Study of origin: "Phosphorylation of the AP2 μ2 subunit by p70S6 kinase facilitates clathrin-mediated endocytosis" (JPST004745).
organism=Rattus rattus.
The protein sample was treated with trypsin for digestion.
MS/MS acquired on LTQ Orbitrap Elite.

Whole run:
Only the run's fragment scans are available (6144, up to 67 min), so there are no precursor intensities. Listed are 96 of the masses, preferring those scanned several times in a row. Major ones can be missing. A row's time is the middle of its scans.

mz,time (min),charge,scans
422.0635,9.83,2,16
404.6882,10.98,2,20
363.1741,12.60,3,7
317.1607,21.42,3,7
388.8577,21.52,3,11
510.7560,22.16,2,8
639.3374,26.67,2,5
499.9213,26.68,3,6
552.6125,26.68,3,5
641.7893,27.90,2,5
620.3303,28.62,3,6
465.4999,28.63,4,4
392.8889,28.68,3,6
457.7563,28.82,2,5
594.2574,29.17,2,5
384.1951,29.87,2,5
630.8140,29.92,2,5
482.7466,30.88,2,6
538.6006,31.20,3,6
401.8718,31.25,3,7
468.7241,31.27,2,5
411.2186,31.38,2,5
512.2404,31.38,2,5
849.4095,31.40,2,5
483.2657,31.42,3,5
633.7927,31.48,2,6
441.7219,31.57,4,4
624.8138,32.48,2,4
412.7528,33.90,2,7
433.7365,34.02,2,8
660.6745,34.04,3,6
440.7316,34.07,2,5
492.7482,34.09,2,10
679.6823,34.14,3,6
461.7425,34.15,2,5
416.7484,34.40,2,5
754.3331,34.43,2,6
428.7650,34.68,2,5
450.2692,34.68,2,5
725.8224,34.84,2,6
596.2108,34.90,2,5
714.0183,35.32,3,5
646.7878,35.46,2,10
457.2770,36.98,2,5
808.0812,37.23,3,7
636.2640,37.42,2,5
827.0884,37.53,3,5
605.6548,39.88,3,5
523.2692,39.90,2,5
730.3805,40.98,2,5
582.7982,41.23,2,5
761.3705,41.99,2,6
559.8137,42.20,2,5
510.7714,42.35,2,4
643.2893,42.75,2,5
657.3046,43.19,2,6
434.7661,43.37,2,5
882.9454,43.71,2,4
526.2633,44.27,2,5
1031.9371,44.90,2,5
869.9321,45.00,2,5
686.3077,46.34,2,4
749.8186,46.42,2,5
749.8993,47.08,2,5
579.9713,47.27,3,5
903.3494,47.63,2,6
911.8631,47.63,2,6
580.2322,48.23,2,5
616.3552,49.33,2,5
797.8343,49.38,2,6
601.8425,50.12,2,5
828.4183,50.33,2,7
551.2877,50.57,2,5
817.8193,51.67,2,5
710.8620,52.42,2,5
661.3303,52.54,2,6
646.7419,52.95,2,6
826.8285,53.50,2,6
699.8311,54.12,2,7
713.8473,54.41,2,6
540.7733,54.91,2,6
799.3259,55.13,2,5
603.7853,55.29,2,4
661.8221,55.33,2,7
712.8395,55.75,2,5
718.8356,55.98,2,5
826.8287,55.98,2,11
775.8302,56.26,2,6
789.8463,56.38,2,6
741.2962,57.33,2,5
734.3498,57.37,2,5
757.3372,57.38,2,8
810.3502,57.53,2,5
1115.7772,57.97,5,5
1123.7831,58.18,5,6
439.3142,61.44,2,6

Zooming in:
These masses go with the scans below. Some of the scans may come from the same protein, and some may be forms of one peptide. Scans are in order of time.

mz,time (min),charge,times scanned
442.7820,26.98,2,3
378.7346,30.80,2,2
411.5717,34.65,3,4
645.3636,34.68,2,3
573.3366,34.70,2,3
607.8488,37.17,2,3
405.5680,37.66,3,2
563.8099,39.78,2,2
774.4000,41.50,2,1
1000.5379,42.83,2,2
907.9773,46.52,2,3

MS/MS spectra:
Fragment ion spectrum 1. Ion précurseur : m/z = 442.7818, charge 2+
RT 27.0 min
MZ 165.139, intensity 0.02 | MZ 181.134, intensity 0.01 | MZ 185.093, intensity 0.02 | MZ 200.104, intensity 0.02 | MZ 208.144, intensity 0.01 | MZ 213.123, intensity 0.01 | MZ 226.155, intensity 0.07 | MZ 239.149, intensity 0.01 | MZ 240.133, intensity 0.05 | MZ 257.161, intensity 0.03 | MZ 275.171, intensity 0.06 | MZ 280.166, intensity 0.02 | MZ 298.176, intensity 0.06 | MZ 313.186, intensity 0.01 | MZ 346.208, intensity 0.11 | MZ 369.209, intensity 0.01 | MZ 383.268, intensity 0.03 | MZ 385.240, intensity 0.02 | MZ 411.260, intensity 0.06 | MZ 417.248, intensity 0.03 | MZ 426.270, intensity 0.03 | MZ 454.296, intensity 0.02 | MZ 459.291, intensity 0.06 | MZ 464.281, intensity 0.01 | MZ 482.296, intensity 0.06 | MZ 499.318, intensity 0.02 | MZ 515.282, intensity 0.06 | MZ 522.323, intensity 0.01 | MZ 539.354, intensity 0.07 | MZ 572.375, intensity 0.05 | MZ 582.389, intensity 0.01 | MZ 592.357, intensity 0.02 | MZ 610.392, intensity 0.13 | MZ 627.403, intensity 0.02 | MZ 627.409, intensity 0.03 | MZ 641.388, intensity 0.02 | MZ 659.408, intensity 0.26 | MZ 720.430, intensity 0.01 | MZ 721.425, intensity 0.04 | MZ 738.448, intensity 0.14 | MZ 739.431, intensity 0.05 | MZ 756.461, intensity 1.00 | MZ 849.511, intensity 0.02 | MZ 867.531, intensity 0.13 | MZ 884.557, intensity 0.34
Top hit: KPSLLAQK (secure)
Protein: AP-2 complex subunit mu (Ap2m1, P84092, Rattus norvegicus)
Assignments: 275.171 [y2] | 346.208 [y3] | 459.291 [y4] | 572.375 [y5] | 659.408 [y6] | 756.461 [y7] | 226.155 [b2] | 313.186 [b3] | 426.270 [b4] | 539.354 [b5] | 610.392 [b6] | 738.448 [b7] | 257.161 [y2-18] | 739.431 [y7-17] | 208.144 [b2-18] | 522.323 [b5-17] | 721.425 [b7-17] | 884.557 [p] | 185.093 [int. PS] | 200.104 [int. AQ] | 280.166 [int. PSL-18] | 298.176 [int. PSL] | 411.260 [int. PSLL] | 482.296 [int. PSLLA]

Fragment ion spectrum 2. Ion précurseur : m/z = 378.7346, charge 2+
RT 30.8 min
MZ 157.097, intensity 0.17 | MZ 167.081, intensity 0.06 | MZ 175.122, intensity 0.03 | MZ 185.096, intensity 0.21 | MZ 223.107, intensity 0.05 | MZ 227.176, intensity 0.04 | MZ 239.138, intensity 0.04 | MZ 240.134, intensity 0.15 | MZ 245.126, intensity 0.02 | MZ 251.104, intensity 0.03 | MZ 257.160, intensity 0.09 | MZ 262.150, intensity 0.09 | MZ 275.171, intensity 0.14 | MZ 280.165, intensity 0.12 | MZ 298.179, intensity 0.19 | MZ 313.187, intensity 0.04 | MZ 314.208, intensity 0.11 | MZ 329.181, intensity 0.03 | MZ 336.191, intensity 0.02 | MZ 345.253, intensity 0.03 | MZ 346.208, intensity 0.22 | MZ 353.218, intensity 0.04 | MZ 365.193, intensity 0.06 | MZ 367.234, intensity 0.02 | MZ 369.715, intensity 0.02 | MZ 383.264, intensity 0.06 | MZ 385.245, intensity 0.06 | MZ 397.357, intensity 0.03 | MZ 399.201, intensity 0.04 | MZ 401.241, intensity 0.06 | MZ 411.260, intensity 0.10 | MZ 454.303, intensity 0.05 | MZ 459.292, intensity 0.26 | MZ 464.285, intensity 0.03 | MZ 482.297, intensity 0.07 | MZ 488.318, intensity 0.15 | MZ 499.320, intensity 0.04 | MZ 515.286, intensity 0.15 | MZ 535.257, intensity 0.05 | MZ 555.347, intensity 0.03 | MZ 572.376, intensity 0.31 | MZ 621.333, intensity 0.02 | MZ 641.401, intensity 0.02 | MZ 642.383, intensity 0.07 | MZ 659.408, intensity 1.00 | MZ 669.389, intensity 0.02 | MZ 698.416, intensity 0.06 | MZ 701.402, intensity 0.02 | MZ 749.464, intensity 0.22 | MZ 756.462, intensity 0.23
Relative to scan 1, the neutral mass is about 128.09 Da lighter. Shared peaks include scan 1's y2, y3, y4, y5 and y6. Shifted by that mass: that scan's b4 to 298.179 (b3 here), b5 to 411.260 (b4 here), b6 to 482.297 (b5 here).
Top hit: PSLLAQK (secure)
Protein: AP-2 complex subunit mu (Ap2m1, P84092, Rattus norvegicus)
Assignments: 275.171 [y2] | 346.208 [y3] | 459.292 [y4] | 572.376 [y5] | 659.408 [y6] | 298.179 [b3] | 411.260 [b4] | 482.297 [b5] | 257.160 [y2-18] | 329.181 [y3-17] | 555.347 [y5-17] | 641.401 [y6-18] | 642.383 [y6-17] | 167.081 [b2-18] | 280.165 [b3-18] | 464.285 [b5-18] | 157.097 [a2] | 383.264 [a4] | 454.303 [a5] | 756.462 [p] | 227.176 [int. LL] | 313.187 [int. LAQ] | 314.208 [int. SLL] | 385.245 [int. SLLA]

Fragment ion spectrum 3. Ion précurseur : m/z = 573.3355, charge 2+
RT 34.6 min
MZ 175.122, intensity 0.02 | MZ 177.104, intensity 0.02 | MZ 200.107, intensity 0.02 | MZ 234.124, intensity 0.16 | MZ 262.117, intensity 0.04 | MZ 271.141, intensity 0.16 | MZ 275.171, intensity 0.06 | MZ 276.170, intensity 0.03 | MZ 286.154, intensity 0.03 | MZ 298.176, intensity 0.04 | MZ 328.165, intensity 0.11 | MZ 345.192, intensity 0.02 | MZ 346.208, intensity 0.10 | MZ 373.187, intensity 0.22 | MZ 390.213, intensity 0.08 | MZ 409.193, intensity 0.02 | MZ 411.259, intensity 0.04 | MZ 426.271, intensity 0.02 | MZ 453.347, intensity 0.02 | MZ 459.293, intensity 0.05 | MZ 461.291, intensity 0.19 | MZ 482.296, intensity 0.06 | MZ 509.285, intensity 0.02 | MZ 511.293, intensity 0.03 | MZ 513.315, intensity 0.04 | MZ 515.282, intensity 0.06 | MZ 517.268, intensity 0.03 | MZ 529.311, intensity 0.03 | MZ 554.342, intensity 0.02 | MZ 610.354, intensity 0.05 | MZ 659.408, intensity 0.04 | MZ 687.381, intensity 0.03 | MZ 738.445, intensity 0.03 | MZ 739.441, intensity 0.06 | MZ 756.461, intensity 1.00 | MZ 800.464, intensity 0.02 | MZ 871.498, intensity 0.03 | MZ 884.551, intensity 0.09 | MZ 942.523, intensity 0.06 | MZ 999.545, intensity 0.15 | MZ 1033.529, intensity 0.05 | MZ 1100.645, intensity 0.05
Against scan 1, this peptide measures about 261.11 Da heavier. The peaks in common include that scan's y2, y3, y4, y6 and y7. Shifted by that mass: scan 1's b4 to 687.381 (b6 here), b5 to 800.464 (b7 here), b6 to 871.498 (b8 here).
Top hit: NFKPSLLAQK (secure)
Protein: AP-2 complex subunit mu (Ap2m1, P84092, Rattus norvegicus)
Assignments: 275.171 [y2] | 346.208 [y3] | 459.293 [y4] | 659.408 [y6] | 756.461 [y7] | 884.551 [y8] | 262.117 [b2] | 390.213 [b3] | 687.381 [b6] | 800.464 [b7] | 871.498 [b8] | 738.445 [y7-18] | 739.441 [y7-17] | 373.187 [b3-17] | 234.124 [a2] | 276.170 [int. FK] | 298.176 [int. PSL] | 411.259 [int. PSLL] | 426.271 [int. KPSL] | 482.296 [int. PSLLA] | 610.354 [int. PSLLAQ]

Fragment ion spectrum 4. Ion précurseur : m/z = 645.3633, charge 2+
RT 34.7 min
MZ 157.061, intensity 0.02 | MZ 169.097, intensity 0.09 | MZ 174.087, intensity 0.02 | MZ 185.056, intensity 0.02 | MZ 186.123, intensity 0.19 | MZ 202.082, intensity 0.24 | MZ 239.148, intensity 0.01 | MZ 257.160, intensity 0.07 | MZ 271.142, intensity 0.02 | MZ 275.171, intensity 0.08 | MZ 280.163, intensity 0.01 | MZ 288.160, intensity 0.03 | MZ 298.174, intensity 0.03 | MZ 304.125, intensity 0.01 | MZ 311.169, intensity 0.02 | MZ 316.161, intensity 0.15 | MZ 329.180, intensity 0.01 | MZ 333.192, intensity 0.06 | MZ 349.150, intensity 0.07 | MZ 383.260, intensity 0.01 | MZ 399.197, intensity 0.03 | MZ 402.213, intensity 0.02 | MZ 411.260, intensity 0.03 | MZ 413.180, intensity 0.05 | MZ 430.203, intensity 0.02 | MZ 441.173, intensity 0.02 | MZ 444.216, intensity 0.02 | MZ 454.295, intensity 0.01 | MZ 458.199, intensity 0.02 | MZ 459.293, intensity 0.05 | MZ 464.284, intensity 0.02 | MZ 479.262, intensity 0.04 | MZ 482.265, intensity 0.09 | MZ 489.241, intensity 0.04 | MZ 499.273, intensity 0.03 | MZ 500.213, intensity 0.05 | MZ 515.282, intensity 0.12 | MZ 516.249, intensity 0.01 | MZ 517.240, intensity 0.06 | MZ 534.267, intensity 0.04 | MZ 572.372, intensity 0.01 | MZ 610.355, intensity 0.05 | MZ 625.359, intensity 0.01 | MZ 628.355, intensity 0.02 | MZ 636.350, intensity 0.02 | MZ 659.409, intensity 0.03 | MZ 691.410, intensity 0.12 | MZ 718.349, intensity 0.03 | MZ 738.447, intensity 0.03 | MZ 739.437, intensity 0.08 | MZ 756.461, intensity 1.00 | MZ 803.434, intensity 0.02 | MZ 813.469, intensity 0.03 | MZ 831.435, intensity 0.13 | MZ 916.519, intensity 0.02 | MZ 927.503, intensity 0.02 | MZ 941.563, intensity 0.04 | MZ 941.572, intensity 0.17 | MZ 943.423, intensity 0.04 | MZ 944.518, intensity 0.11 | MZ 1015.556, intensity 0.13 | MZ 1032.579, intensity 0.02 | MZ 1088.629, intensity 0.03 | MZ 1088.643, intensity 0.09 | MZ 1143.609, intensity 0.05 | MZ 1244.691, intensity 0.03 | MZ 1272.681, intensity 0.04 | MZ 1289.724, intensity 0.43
Compared with scan 3, this peptide measures about 144.06 Da heavier. Shared peaks include scan 3's y2, y4, y6 and y7. Shifted by that mass: that scan's b3 to 534.267 (b4 here), b6 to 831.435 (b7 here), b7 to 944.518 (b8 here), b8 to 1015.556 (b9 here).
Top hit: SNFK[+57.0215]PSLLAQK (probable)
Protein: AP-2 complex subunit mu (Ap2m1, P84092, Rattus norvegicus)
Assignments: 275.171 [y2] | 459.293 [y4] | 572.372 [y5] | 659.409 [y6] | 756.461 [y7] | 941.572 [y8] | 1088.643 [y9] | 202.082 [b2] | 349.150 [b3] | 534.267 [b4] | 316.161 [b5^2+] | 718.349 [b6] | 831.435 [b7] | 944.518 [b8] | 1015.556 [b9] | 1143.609 [b10] | 257.160 [y2-18] | 329.180 [y3-17] | 738.447 [y7-18] | 739.437 [y7-17] | 185.056 [b2-17] | 517.240 [b4-17] | 499.273 [b9-18^2+] | 174.087 [a2] | 803.434 [a7] | 916.519 [a8] | 1289.724 [p] | 280.163 [int. PSL-18] | 298.174 [int. PSL] | 333.192 [int. FK[+57.0215]] | 411.260 [int. PSLL] | 610.355 [int. PSLLAQ]

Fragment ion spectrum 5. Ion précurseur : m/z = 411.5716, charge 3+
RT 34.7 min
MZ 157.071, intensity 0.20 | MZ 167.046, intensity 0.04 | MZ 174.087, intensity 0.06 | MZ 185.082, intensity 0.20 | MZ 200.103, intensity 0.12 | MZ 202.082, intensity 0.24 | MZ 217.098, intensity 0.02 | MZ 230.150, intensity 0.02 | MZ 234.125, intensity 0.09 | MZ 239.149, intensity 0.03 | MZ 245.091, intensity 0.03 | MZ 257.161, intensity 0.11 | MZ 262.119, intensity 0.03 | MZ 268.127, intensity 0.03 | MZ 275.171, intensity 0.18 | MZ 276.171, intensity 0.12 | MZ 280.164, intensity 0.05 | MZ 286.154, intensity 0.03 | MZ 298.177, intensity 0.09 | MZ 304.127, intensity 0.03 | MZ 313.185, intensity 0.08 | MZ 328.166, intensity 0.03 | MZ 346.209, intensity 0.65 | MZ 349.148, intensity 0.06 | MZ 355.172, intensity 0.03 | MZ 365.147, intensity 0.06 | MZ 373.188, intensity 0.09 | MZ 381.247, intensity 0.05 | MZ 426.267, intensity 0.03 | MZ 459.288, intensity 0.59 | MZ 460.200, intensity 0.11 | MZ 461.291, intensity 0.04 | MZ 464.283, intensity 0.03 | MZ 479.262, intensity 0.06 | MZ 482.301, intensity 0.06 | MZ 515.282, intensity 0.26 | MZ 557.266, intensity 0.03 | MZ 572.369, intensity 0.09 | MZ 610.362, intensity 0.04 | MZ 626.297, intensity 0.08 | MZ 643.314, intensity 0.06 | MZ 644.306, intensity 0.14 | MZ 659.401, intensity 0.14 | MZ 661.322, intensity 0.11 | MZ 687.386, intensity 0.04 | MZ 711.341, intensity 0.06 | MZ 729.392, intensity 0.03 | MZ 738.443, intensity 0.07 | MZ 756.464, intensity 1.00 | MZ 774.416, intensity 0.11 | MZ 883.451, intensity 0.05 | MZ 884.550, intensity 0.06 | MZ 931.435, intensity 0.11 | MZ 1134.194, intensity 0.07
Relative to scan 4, this peptide measures about 57.02 Da lighter. The peaks in common include that scan's b2, b3, y2, y4, y5, y6 and y7. Moved by the same mass: that scan's b6 to 661.322, b7 to 774.416, y8 to 884.550.
Top hit: SNFKPSLLAQK (secure)
Protein: AP-2 complex subunit mu (Ap2m1, P84092, Rattus norvegicus)
Assignments: 275.171 [y2] | 346.209 [y3] | 459.288 [y4] | 230.150 [y4^2+] | 572.369 [y5] | 659.401 [y6] | 756.464 [y7] | 884.550 [y8] | 202.082 [b2] | 349.148 [b3] | 661.322 [b6] | 774.416 [b7] | 257.161 [y2-18] | 738.443 [y7-18] | 557.266 [b5-17] | 643.314 [b6-18] | 644.306 [b6-17] | 174.087 [a2] | 200.103 [int. AQ] | 234.125 [int. NF-28] | 262.119 [int. NF] | 276.171 [int. FK] | 280.164 [int. PSL-18] | 298.177 [int. PSL] | 313.185 [int. KPS] | 426.267 [int. KPSL]

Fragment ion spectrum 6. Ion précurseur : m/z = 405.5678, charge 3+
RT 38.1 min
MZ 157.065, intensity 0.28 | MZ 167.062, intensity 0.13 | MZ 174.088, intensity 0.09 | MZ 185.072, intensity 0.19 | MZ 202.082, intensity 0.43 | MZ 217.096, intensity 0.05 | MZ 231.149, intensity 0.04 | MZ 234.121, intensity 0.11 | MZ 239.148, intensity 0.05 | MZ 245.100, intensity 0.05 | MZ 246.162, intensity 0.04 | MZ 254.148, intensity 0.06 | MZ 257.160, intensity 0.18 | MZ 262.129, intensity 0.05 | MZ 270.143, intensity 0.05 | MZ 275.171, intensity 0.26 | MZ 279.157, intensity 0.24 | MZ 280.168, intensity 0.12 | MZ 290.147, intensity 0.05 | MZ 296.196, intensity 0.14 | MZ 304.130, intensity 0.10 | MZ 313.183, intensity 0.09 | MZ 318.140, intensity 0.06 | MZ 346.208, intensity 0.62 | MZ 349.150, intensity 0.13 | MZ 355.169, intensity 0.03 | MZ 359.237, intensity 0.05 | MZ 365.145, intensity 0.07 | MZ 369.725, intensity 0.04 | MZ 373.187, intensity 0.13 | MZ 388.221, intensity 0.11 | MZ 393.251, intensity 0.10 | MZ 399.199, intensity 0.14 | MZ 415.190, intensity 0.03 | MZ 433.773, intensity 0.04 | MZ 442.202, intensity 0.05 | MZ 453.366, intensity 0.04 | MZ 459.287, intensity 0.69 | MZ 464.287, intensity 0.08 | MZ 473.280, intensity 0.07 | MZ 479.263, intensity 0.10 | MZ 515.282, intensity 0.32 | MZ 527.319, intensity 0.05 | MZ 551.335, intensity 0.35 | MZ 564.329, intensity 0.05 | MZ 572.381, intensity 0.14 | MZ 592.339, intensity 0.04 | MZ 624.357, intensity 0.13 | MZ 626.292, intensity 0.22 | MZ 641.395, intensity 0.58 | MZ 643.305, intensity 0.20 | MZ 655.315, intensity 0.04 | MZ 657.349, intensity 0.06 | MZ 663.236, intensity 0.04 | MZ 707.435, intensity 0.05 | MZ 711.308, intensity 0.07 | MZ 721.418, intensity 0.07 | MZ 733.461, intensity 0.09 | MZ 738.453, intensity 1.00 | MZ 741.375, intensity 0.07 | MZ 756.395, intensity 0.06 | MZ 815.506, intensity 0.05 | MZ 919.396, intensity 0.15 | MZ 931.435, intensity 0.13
Relative to scan 5, this peptide measures about 18.01 Da lighter. The peaks in common include that scan's b2, b3, y2, y3, y4 and y5. Moved by the same mass: that scan's b7 to 756.395, y6 to 641.395, y7 to 738.453.
Top hit: SNFKPS[-18.0106]LLAQK (probable)
Protein: AP-2 complex subunit mu (Ap2m1, P84092, Rattus norvegicus)
Assignments: 275.171 [y2] | 346.208 [y3] | 459.287 [y4] | 572.381 [y5] | 641.395 [y6] | 738.453 [y7] | 369.725 [y7^2+] | 433.773 [y8^2+] | 564.329 [y10^2+] | 202.082 [b2] | 349.150 [b3] | 756.395 [b7] | 257.160 [y2-18] | 721.418 [y7-17] | 626.292 [b6-17] | 174.088 [a2] | 296.196 [int. S[-18.0106]LL] | 313.183 [int. LAQ] | 393.251 [int. PS[-18.0106]LL] | 464.287 [int. PS[-18.0106]LLA] | 592.339 [int. PS[-18.0106]LLAQ]

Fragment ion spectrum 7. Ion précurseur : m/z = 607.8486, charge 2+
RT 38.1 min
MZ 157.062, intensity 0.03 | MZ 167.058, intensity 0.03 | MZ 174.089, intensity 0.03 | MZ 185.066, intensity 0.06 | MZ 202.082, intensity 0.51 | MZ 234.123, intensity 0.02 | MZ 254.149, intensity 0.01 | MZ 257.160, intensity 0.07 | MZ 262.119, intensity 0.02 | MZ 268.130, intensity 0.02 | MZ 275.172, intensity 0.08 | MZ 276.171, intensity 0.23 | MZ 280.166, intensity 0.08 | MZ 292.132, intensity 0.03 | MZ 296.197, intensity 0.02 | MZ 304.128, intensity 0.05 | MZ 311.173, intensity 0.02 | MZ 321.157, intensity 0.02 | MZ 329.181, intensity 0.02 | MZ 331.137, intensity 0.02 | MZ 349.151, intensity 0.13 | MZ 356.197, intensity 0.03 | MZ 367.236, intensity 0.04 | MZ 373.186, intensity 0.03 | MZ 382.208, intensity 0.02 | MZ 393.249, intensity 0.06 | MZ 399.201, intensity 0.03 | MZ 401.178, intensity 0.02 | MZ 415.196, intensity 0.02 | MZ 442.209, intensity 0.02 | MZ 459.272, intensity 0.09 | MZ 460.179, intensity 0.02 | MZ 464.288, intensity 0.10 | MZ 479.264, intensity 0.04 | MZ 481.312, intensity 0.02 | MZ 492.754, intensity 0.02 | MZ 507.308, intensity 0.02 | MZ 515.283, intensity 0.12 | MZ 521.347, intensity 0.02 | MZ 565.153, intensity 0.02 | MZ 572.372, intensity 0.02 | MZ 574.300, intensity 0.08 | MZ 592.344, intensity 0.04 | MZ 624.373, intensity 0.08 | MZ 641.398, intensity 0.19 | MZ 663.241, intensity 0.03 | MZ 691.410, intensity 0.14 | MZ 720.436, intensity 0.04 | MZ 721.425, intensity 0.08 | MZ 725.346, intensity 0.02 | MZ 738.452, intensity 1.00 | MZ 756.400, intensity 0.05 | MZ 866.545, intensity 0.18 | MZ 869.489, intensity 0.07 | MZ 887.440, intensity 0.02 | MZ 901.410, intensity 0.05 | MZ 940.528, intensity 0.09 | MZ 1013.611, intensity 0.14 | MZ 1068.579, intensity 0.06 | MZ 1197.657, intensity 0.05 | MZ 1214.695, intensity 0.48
Same neutral mass as scan 6, in a different charge state and at about the same time. Shared peaks include that scan's b2, b3, b7, y2, y5, y6 and y7.
Top hit: SNFKPS[-18.0106]LLAQK (probable)
Protein: AP-2 complex subunit mu (Ap2m1, P84092, Rattus norvegicus)
Assignments: 275.172 [y2] | 572.372 [y5] | 641.398 [y6] | 738.452 [y7] | 866.545 [y8] | 1013.611 [y9] | 507.308 [y9^2+] | 202.082 [b2] | 349.151 [b3] | 574.300 [b5] | 756.400 [b7] | 869.489 [b8] | 940.528 [b9] | 1068.579 [b10] | 257.160 [y2-18] | 329.181 [y3-17] | 624.373 [y6-17] | 720.436 [y7-18] | 721.425 [y7-17] | 331.137 [b3-18] | 174.089 [a2] | 321.157 [a3] | 1214.695 [p] | 234.123 [int. NF-28] | 262.119 [int. NF] | 276.171 [int. FK] | 280.166 [int. PS[-18.0106]L] | 296.197 [int. S[-18.0106]LL] | 367.236 [int. S[-18.0106]LLA] | 393.249 [int. PS[-18.0106]LL] | 464.288 [int. PS[-18.0106]LLA] | 592.344 [int. PS[-18.0106]LLAQ]

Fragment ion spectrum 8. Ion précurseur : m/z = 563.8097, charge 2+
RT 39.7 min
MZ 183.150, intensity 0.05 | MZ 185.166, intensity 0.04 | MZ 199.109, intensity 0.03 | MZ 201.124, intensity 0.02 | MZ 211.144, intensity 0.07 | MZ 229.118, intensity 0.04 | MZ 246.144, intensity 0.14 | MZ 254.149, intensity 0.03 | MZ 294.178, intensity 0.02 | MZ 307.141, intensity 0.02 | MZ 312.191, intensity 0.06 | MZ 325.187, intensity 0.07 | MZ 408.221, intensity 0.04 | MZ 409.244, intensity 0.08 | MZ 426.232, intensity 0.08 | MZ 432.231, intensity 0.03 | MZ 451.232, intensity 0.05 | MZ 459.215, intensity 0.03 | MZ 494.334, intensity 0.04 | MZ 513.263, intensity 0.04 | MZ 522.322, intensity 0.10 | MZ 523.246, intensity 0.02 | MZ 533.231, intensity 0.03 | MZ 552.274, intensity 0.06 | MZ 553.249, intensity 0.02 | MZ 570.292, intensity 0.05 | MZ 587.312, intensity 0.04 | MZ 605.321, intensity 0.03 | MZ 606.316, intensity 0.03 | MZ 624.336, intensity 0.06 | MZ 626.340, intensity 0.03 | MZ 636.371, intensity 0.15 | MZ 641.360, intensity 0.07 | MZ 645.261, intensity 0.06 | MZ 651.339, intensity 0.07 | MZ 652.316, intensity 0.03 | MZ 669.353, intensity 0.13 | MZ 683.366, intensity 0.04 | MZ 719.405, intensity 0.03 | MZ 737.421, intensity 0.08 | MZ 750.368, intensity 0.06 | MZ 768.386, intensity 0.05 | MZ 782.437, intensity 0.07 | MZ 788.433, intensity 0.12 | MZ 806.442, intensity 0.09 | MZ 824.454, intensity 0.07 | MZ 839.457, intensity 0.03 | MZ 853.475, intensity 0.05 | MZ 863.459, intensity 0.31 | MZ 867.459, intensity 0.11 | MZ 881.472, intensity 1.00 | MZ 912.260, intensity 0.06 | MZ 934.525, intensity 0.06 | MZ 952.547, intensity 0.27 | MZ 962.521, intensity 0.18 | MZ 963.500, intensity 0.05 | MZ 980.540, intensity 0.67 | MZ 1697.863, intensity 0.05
Top hit: IPTPLNTSGVQ (probable)
Protein: AP-2 complex subunit mu (Ap2m1, P84092, Rattus norvegicus)
Assignments: 246.144 [y2] | 211.144 [b2] | 312.191 [b3] | 409.244 [b4] | 636.371 [b6] | 737.421 [b7] | 824.454 [b8] | 881.472 [b9] | 980.540 [b10] | 229.118 [y2-17] | 294.178 [b3-18] | 719.405 [b7-18] | 806.442 [b8-18] | 863.459 [b9-18] | 962.521 [b10-18] | 183.150 [a2] | 853.475 [a9] | 952.547 [a10] | 199.109 [int. PT] | 325.187 [int. PLN] | 426.232 [int. TPLN] | 513.263 [int. PLNTS] | 570.292 [int. PLNTSG] | 624.336 [int. PTPLNT]

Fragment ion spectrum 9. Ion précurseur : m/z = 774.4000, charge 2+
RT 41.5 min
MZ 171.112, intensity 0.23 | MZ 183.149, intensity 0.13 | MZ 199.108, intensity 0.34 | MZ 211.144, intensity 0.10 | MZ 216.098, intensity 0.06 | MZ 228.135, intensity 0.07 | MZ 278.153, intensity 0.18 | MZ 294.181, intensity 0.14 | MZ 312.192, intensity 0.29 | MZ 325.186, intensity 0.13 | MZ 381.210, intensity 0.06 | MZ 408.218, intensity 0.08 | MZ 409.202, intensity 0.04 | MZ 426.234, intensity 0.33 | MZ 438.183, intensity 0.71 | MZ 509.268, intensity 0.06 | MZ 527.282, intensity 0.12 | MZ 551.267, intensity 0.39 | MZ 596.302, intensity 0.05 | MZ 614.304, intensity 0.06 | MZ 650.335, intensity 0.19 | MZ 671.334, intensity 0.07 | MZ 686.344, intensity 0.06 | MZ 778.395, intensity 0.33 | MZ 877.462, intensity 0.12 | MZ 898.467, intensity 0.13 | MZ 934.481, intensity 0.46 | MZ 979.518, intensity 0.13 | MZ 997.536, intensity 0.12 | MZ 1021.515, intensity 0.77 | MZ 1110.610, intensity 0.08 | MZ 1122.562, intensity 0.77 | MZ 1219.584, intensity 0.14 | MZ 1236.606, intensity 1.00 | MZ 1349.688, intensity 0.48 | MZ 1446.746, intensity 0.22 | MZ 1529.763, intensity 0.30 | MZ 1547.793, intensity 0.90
Top hit: TPLNTSGVQVIC[+57.0215]MK (secure)
Protein: AP-2 complex subunit mu (Ap2m1, P84092, Rattus norvegicus)
Assignments: 278.153 [y2] | 438.183 [y3] | 551.267 [y4] | 650.335 [y5] | 778.395 [y6] | 877.462 [y7] | 934.481 [y8] | 1021.515 [y9] | 1122.562 [y10] | 1236.606 [y11] | 1349.688 [y12] | 1446.746 [y13] | 199.108 [b2] | 312.192 [b3] | 426.234 [b4] | 527.282 [b5] | 671.334 [b7] | 898.467 [b9] | 997.536 [b10] | 1110.610 [b11] | 1219.584 [y11-17] | 294.181 [b3-18] | 509.268 [b5-18] | 596.302 [b6-18] | 979.518 [b10-18] | 171.112 [a2] | 1547.793 [p] | 183.149 [int. PL-28] | 211.144 [int. PL] | 216.098 [int. NT] | 228.135 [int. LN] | 325.186 [int. PLN]

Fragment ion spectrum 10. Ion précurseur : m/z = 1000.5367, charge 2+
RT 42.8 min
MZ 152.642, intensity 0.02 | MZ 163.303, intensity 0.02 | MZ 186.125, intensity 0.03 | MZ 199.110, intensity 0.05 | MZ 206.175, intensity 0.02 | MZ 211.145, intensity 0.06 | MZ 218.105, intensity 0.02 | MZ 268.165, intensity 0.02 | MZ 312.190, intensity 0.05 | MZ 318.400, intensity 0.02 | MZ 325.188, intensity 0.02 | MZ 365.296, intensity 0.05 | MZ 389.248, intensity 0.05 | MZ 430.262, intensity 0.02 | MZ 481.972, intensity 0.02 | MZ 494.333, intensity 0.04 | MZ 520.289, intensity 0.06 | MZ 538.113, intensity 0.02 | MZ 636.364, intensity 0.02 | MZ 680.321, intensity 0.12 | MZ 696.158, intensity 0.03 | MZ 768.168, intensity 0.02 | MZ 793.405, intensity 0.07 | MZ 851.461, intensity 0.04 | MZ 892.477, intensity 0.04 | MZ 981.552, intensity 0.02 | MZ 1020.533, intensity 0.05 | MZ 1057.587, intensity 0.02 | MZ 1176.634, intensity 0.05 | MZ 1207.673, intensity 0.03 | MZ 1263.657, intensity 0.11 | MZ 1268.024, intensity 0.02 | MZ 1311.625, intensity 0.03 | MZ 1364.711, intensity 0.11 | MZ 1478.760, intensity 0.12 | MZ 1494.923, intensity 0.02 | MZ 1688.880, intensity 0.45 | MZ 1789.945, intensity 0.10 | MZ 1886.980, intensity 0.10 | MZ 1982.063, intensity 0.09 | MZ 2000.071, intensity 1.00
Compared with scan 8, the neutral mass is about 873.45 Da heavier. The peaks in common include scan 8's b2, b3 and b6.
Top hit: IPTPLNTSGVQVIC[+57.0215]MK[+57.0215]GK (favoured)
Protein: AP-2 complex subunit mu (Ap2m1, P84092, Rattus norvegicus), if the peptide is right
Assignments: 389.248 [y3] | 520.289 [y4] | 680.321 [y5] | 793.405 [y6] | 892.477 [y7] | 1020.533 [y8] | 1176.634 [y10] | 1263.657 [y11] | 1364.711 [y12] | 1478.760 [y13] | 1688.880 [y15] | 1789.945 [y16] | 1886.980 [y17] | 211.145 [b2] | 312.190 [b3] | 636.364 [b6] | 1207.673 [b12] | 186.125 [y2-18] | 2000.071 [p] | 199.110 [int. PT] | 325.188 [int. PLN]

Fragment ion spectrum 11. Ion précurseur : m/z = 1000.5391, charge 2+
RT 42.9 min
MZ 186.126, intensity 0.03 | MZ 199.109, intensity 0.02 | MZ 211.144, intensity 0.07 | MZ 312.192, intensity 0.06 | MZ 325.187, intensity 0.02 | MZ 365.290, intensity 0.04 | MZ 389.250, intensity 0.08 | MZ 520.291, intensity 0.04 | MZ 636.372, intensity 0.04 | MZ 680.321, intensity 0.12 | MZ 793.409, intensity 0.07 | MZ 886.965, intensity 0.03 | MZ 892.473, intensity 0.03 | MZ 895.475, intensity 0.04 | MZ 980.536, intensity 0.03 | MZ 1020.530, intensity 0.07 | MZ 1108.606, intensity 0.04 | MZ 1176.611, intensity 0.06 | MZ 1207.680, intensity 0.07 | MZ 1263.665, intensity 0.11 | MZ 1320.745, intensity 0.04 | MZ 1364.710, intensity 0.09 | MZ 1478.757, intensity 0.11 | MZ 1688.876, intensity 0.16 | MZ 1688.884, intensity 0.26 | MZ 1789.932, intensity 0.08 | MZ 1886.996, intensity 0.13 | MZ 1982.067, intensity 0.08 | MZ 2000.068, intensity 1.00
Against scan 8, this peptide measures about 873.46 Da heavier. Shared peaks include scan 8's b2, b3, b6 and b10.
Top hit: IPTPLNTSGVQVIC[+57.0215]MK[+57.0215]GK (favoured)
Protein: AP-2 complex subunit mu (Ap2m1, P84092, Rattus norvegicus), if the peptide is right
Assignments: 389.250 [y3] | 520.291 [y4] | 680.321 [y5] | 793.409 [y6] | 892.473 [y7] | 1020.530 [y8] | 1176.611 [y10] | 1263.665 [y11] | 1364.710 [y12] | 1478.757 [y13] | 1688.884 [y15] | 1789.932 [y16] | 895.475 [y16^2+] | 1886.996 [y17] | 211.144 [b2] | 312.192 [b3] | 636.372 [b6] | 980.536 [b10] | 1108.606 [b11] | 1207.680 [b12] | 1320.745 [b13] | 186.126 [y2-18] | 886.965 [y16-17^2+] | 2000.068 [p] | 199.109 [int. PT] | 325.187 [int. PLN]

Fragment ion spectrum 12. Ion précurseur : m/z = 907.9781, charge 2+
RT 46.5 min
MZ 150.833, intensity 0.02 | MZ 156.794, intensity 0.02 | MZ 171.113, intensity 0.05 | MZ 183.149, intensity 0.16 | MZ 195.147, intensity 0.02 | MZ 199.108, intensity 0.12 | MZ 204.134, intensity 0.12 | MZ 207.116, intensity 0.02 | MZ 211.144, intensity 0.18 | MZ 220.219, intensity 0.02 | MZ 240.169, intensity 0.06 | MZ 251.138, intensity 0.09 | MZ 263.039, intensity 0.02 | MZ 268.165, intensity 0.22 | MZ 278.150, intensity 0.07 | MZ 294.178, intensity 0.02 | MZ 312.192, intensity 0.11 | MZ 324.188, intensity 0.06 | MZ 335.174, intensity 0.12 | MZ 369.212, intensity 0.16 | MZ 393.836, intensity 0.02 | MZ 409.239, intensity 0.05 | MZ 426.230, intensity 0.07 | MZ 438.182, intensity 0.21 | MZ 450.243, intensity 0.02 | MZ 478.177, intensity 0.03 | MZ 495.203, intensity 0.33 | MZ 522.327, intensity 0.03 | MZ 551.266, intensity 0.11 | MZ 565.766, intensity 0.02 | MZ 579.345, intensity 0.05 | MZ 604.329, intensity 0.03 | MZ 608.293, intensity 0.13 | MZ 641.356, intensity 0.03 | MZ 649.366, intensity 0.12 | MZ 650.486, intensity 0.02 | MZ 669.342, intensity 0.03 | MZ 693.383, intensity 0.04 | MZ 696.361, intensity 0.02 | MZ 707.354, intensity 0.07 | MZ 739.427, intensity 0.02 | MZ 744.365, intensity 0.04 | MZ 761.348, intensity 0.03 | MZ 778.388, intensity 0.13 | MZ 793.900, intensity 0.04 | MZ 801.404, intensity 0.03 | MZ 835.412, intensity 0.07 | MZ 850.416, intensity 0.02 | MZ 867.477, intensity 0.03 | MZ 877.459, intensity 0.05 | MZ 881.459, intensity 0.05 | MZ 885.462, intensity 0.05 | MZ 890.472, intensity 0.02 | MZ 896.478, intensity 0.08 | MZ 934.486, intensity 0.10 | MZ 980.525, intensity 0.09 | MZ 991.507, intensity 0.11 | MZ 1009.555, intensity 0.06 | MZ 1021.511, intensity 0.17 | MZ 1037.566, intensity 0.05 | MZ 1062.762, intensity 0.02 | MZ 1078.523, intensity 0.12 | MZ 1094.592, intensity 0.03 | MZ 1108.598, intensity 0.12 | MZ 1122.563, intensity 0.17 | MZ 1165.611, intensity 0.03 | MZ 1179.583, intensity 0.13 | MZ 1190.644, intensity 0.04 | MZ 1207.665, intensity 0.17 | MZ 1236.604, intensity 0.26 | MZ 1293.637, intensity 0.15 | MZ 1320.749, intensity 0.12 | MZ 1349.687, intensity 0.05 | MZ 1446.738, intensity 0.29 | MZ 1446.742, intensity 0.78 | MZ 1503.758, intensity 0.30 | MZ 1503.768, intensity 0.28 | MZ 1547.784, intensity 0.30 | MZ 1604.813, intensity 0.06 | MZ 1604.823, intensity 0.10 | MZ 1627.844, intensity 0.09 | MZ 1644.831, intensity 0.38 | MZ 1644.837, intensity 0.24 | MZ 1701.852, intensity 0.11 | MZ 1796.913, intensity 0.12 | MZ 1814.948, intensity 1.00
Compared with scan 8, the neutral mass is about 688.34 Da heavier. The peaks in common include that scan's b2, b3, b4, b9 and b10. Shifted by that mass: scan 8's y2 to 934.486 (y7 here).
Top hit: IPTPLNTSGVQVIC[+57.0215]MK[+57.0215] (favoured)
Protein: AP-2 complex subunit mu (Ap2m1, P84092, Rattus norvegicus), if the peptide is right
Assignments: 204.134 [y1] | 335.174 [y2] | 495.203 [y3] | 608.293 [y4] | 707.354 [y5] | 835.412 [y6] | 934.486 [y7] | 991.507 [y8] | 1078.523 [y9] | 1179.583 [y10] | 1293.637 [y11] | 1503.768 [y13] | 1604.813 [y14] | 1701.852 [y15] | 211.144 [b2] | 312.192 [b3] | 409.239 [b4] | 522.327 [b5] | 881.459 [b9] | 980.525 [b10] | 1108.598 [b11] | 1207.665 [b12] | 1320.749 [b13] | 478.177 [y3-17] | 793.900 [y14-18^2+] | 294.178 [b3-18] | 1190.644 [b12-17] | 183.149 [a2] | 1814.948 [p]

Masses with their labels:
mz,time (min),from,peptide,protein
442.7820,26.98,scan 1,KPSLLAQK,Ap2m1
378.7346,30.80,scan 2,PSLLAQK,Ap2m1
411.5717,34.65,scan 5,SNFKPSLLAQK,Ap2m1
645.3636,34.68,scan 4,SNFK[+57.0215]PSLLAQK,Ap2m1
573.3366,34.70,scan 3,NFKPSLLAQK,Ap2m1
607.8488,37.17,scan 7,SNFKPS[-18.0106]LLAQK,Ap2m1
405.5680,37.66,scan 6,SNFKPS[-18.0106]LLAQK,Ap2m1
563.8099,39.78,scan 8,IPTPLNTSGVQ,Ap2m1
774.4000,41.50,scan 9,TPLNTSGVQVIC[+57.0215]MK,Ap2m1
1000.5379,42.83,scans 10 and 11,IPTPLNTSGVQVIC[+57.0215]MK[+57.0215]GK (uncertain),"Ap2m1, if the peptide is right"
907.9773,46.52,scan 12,IPTPLNTSGVQVIC[+57.0215]MK[+57.0215] (uncertain),"Ap2m1, if the peptide is right"

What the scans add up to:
- Scans 1, 2, 3, 4, 5, 6, 7, 8 and 9: 6 peptides of AP-2 complex subunit mu (Ap2m1, P84092, Rattus norvegicus). These scans cover residues 309-319 and 324-339 of its 435 residues. Scans 10, 11 and 12 may belong here too.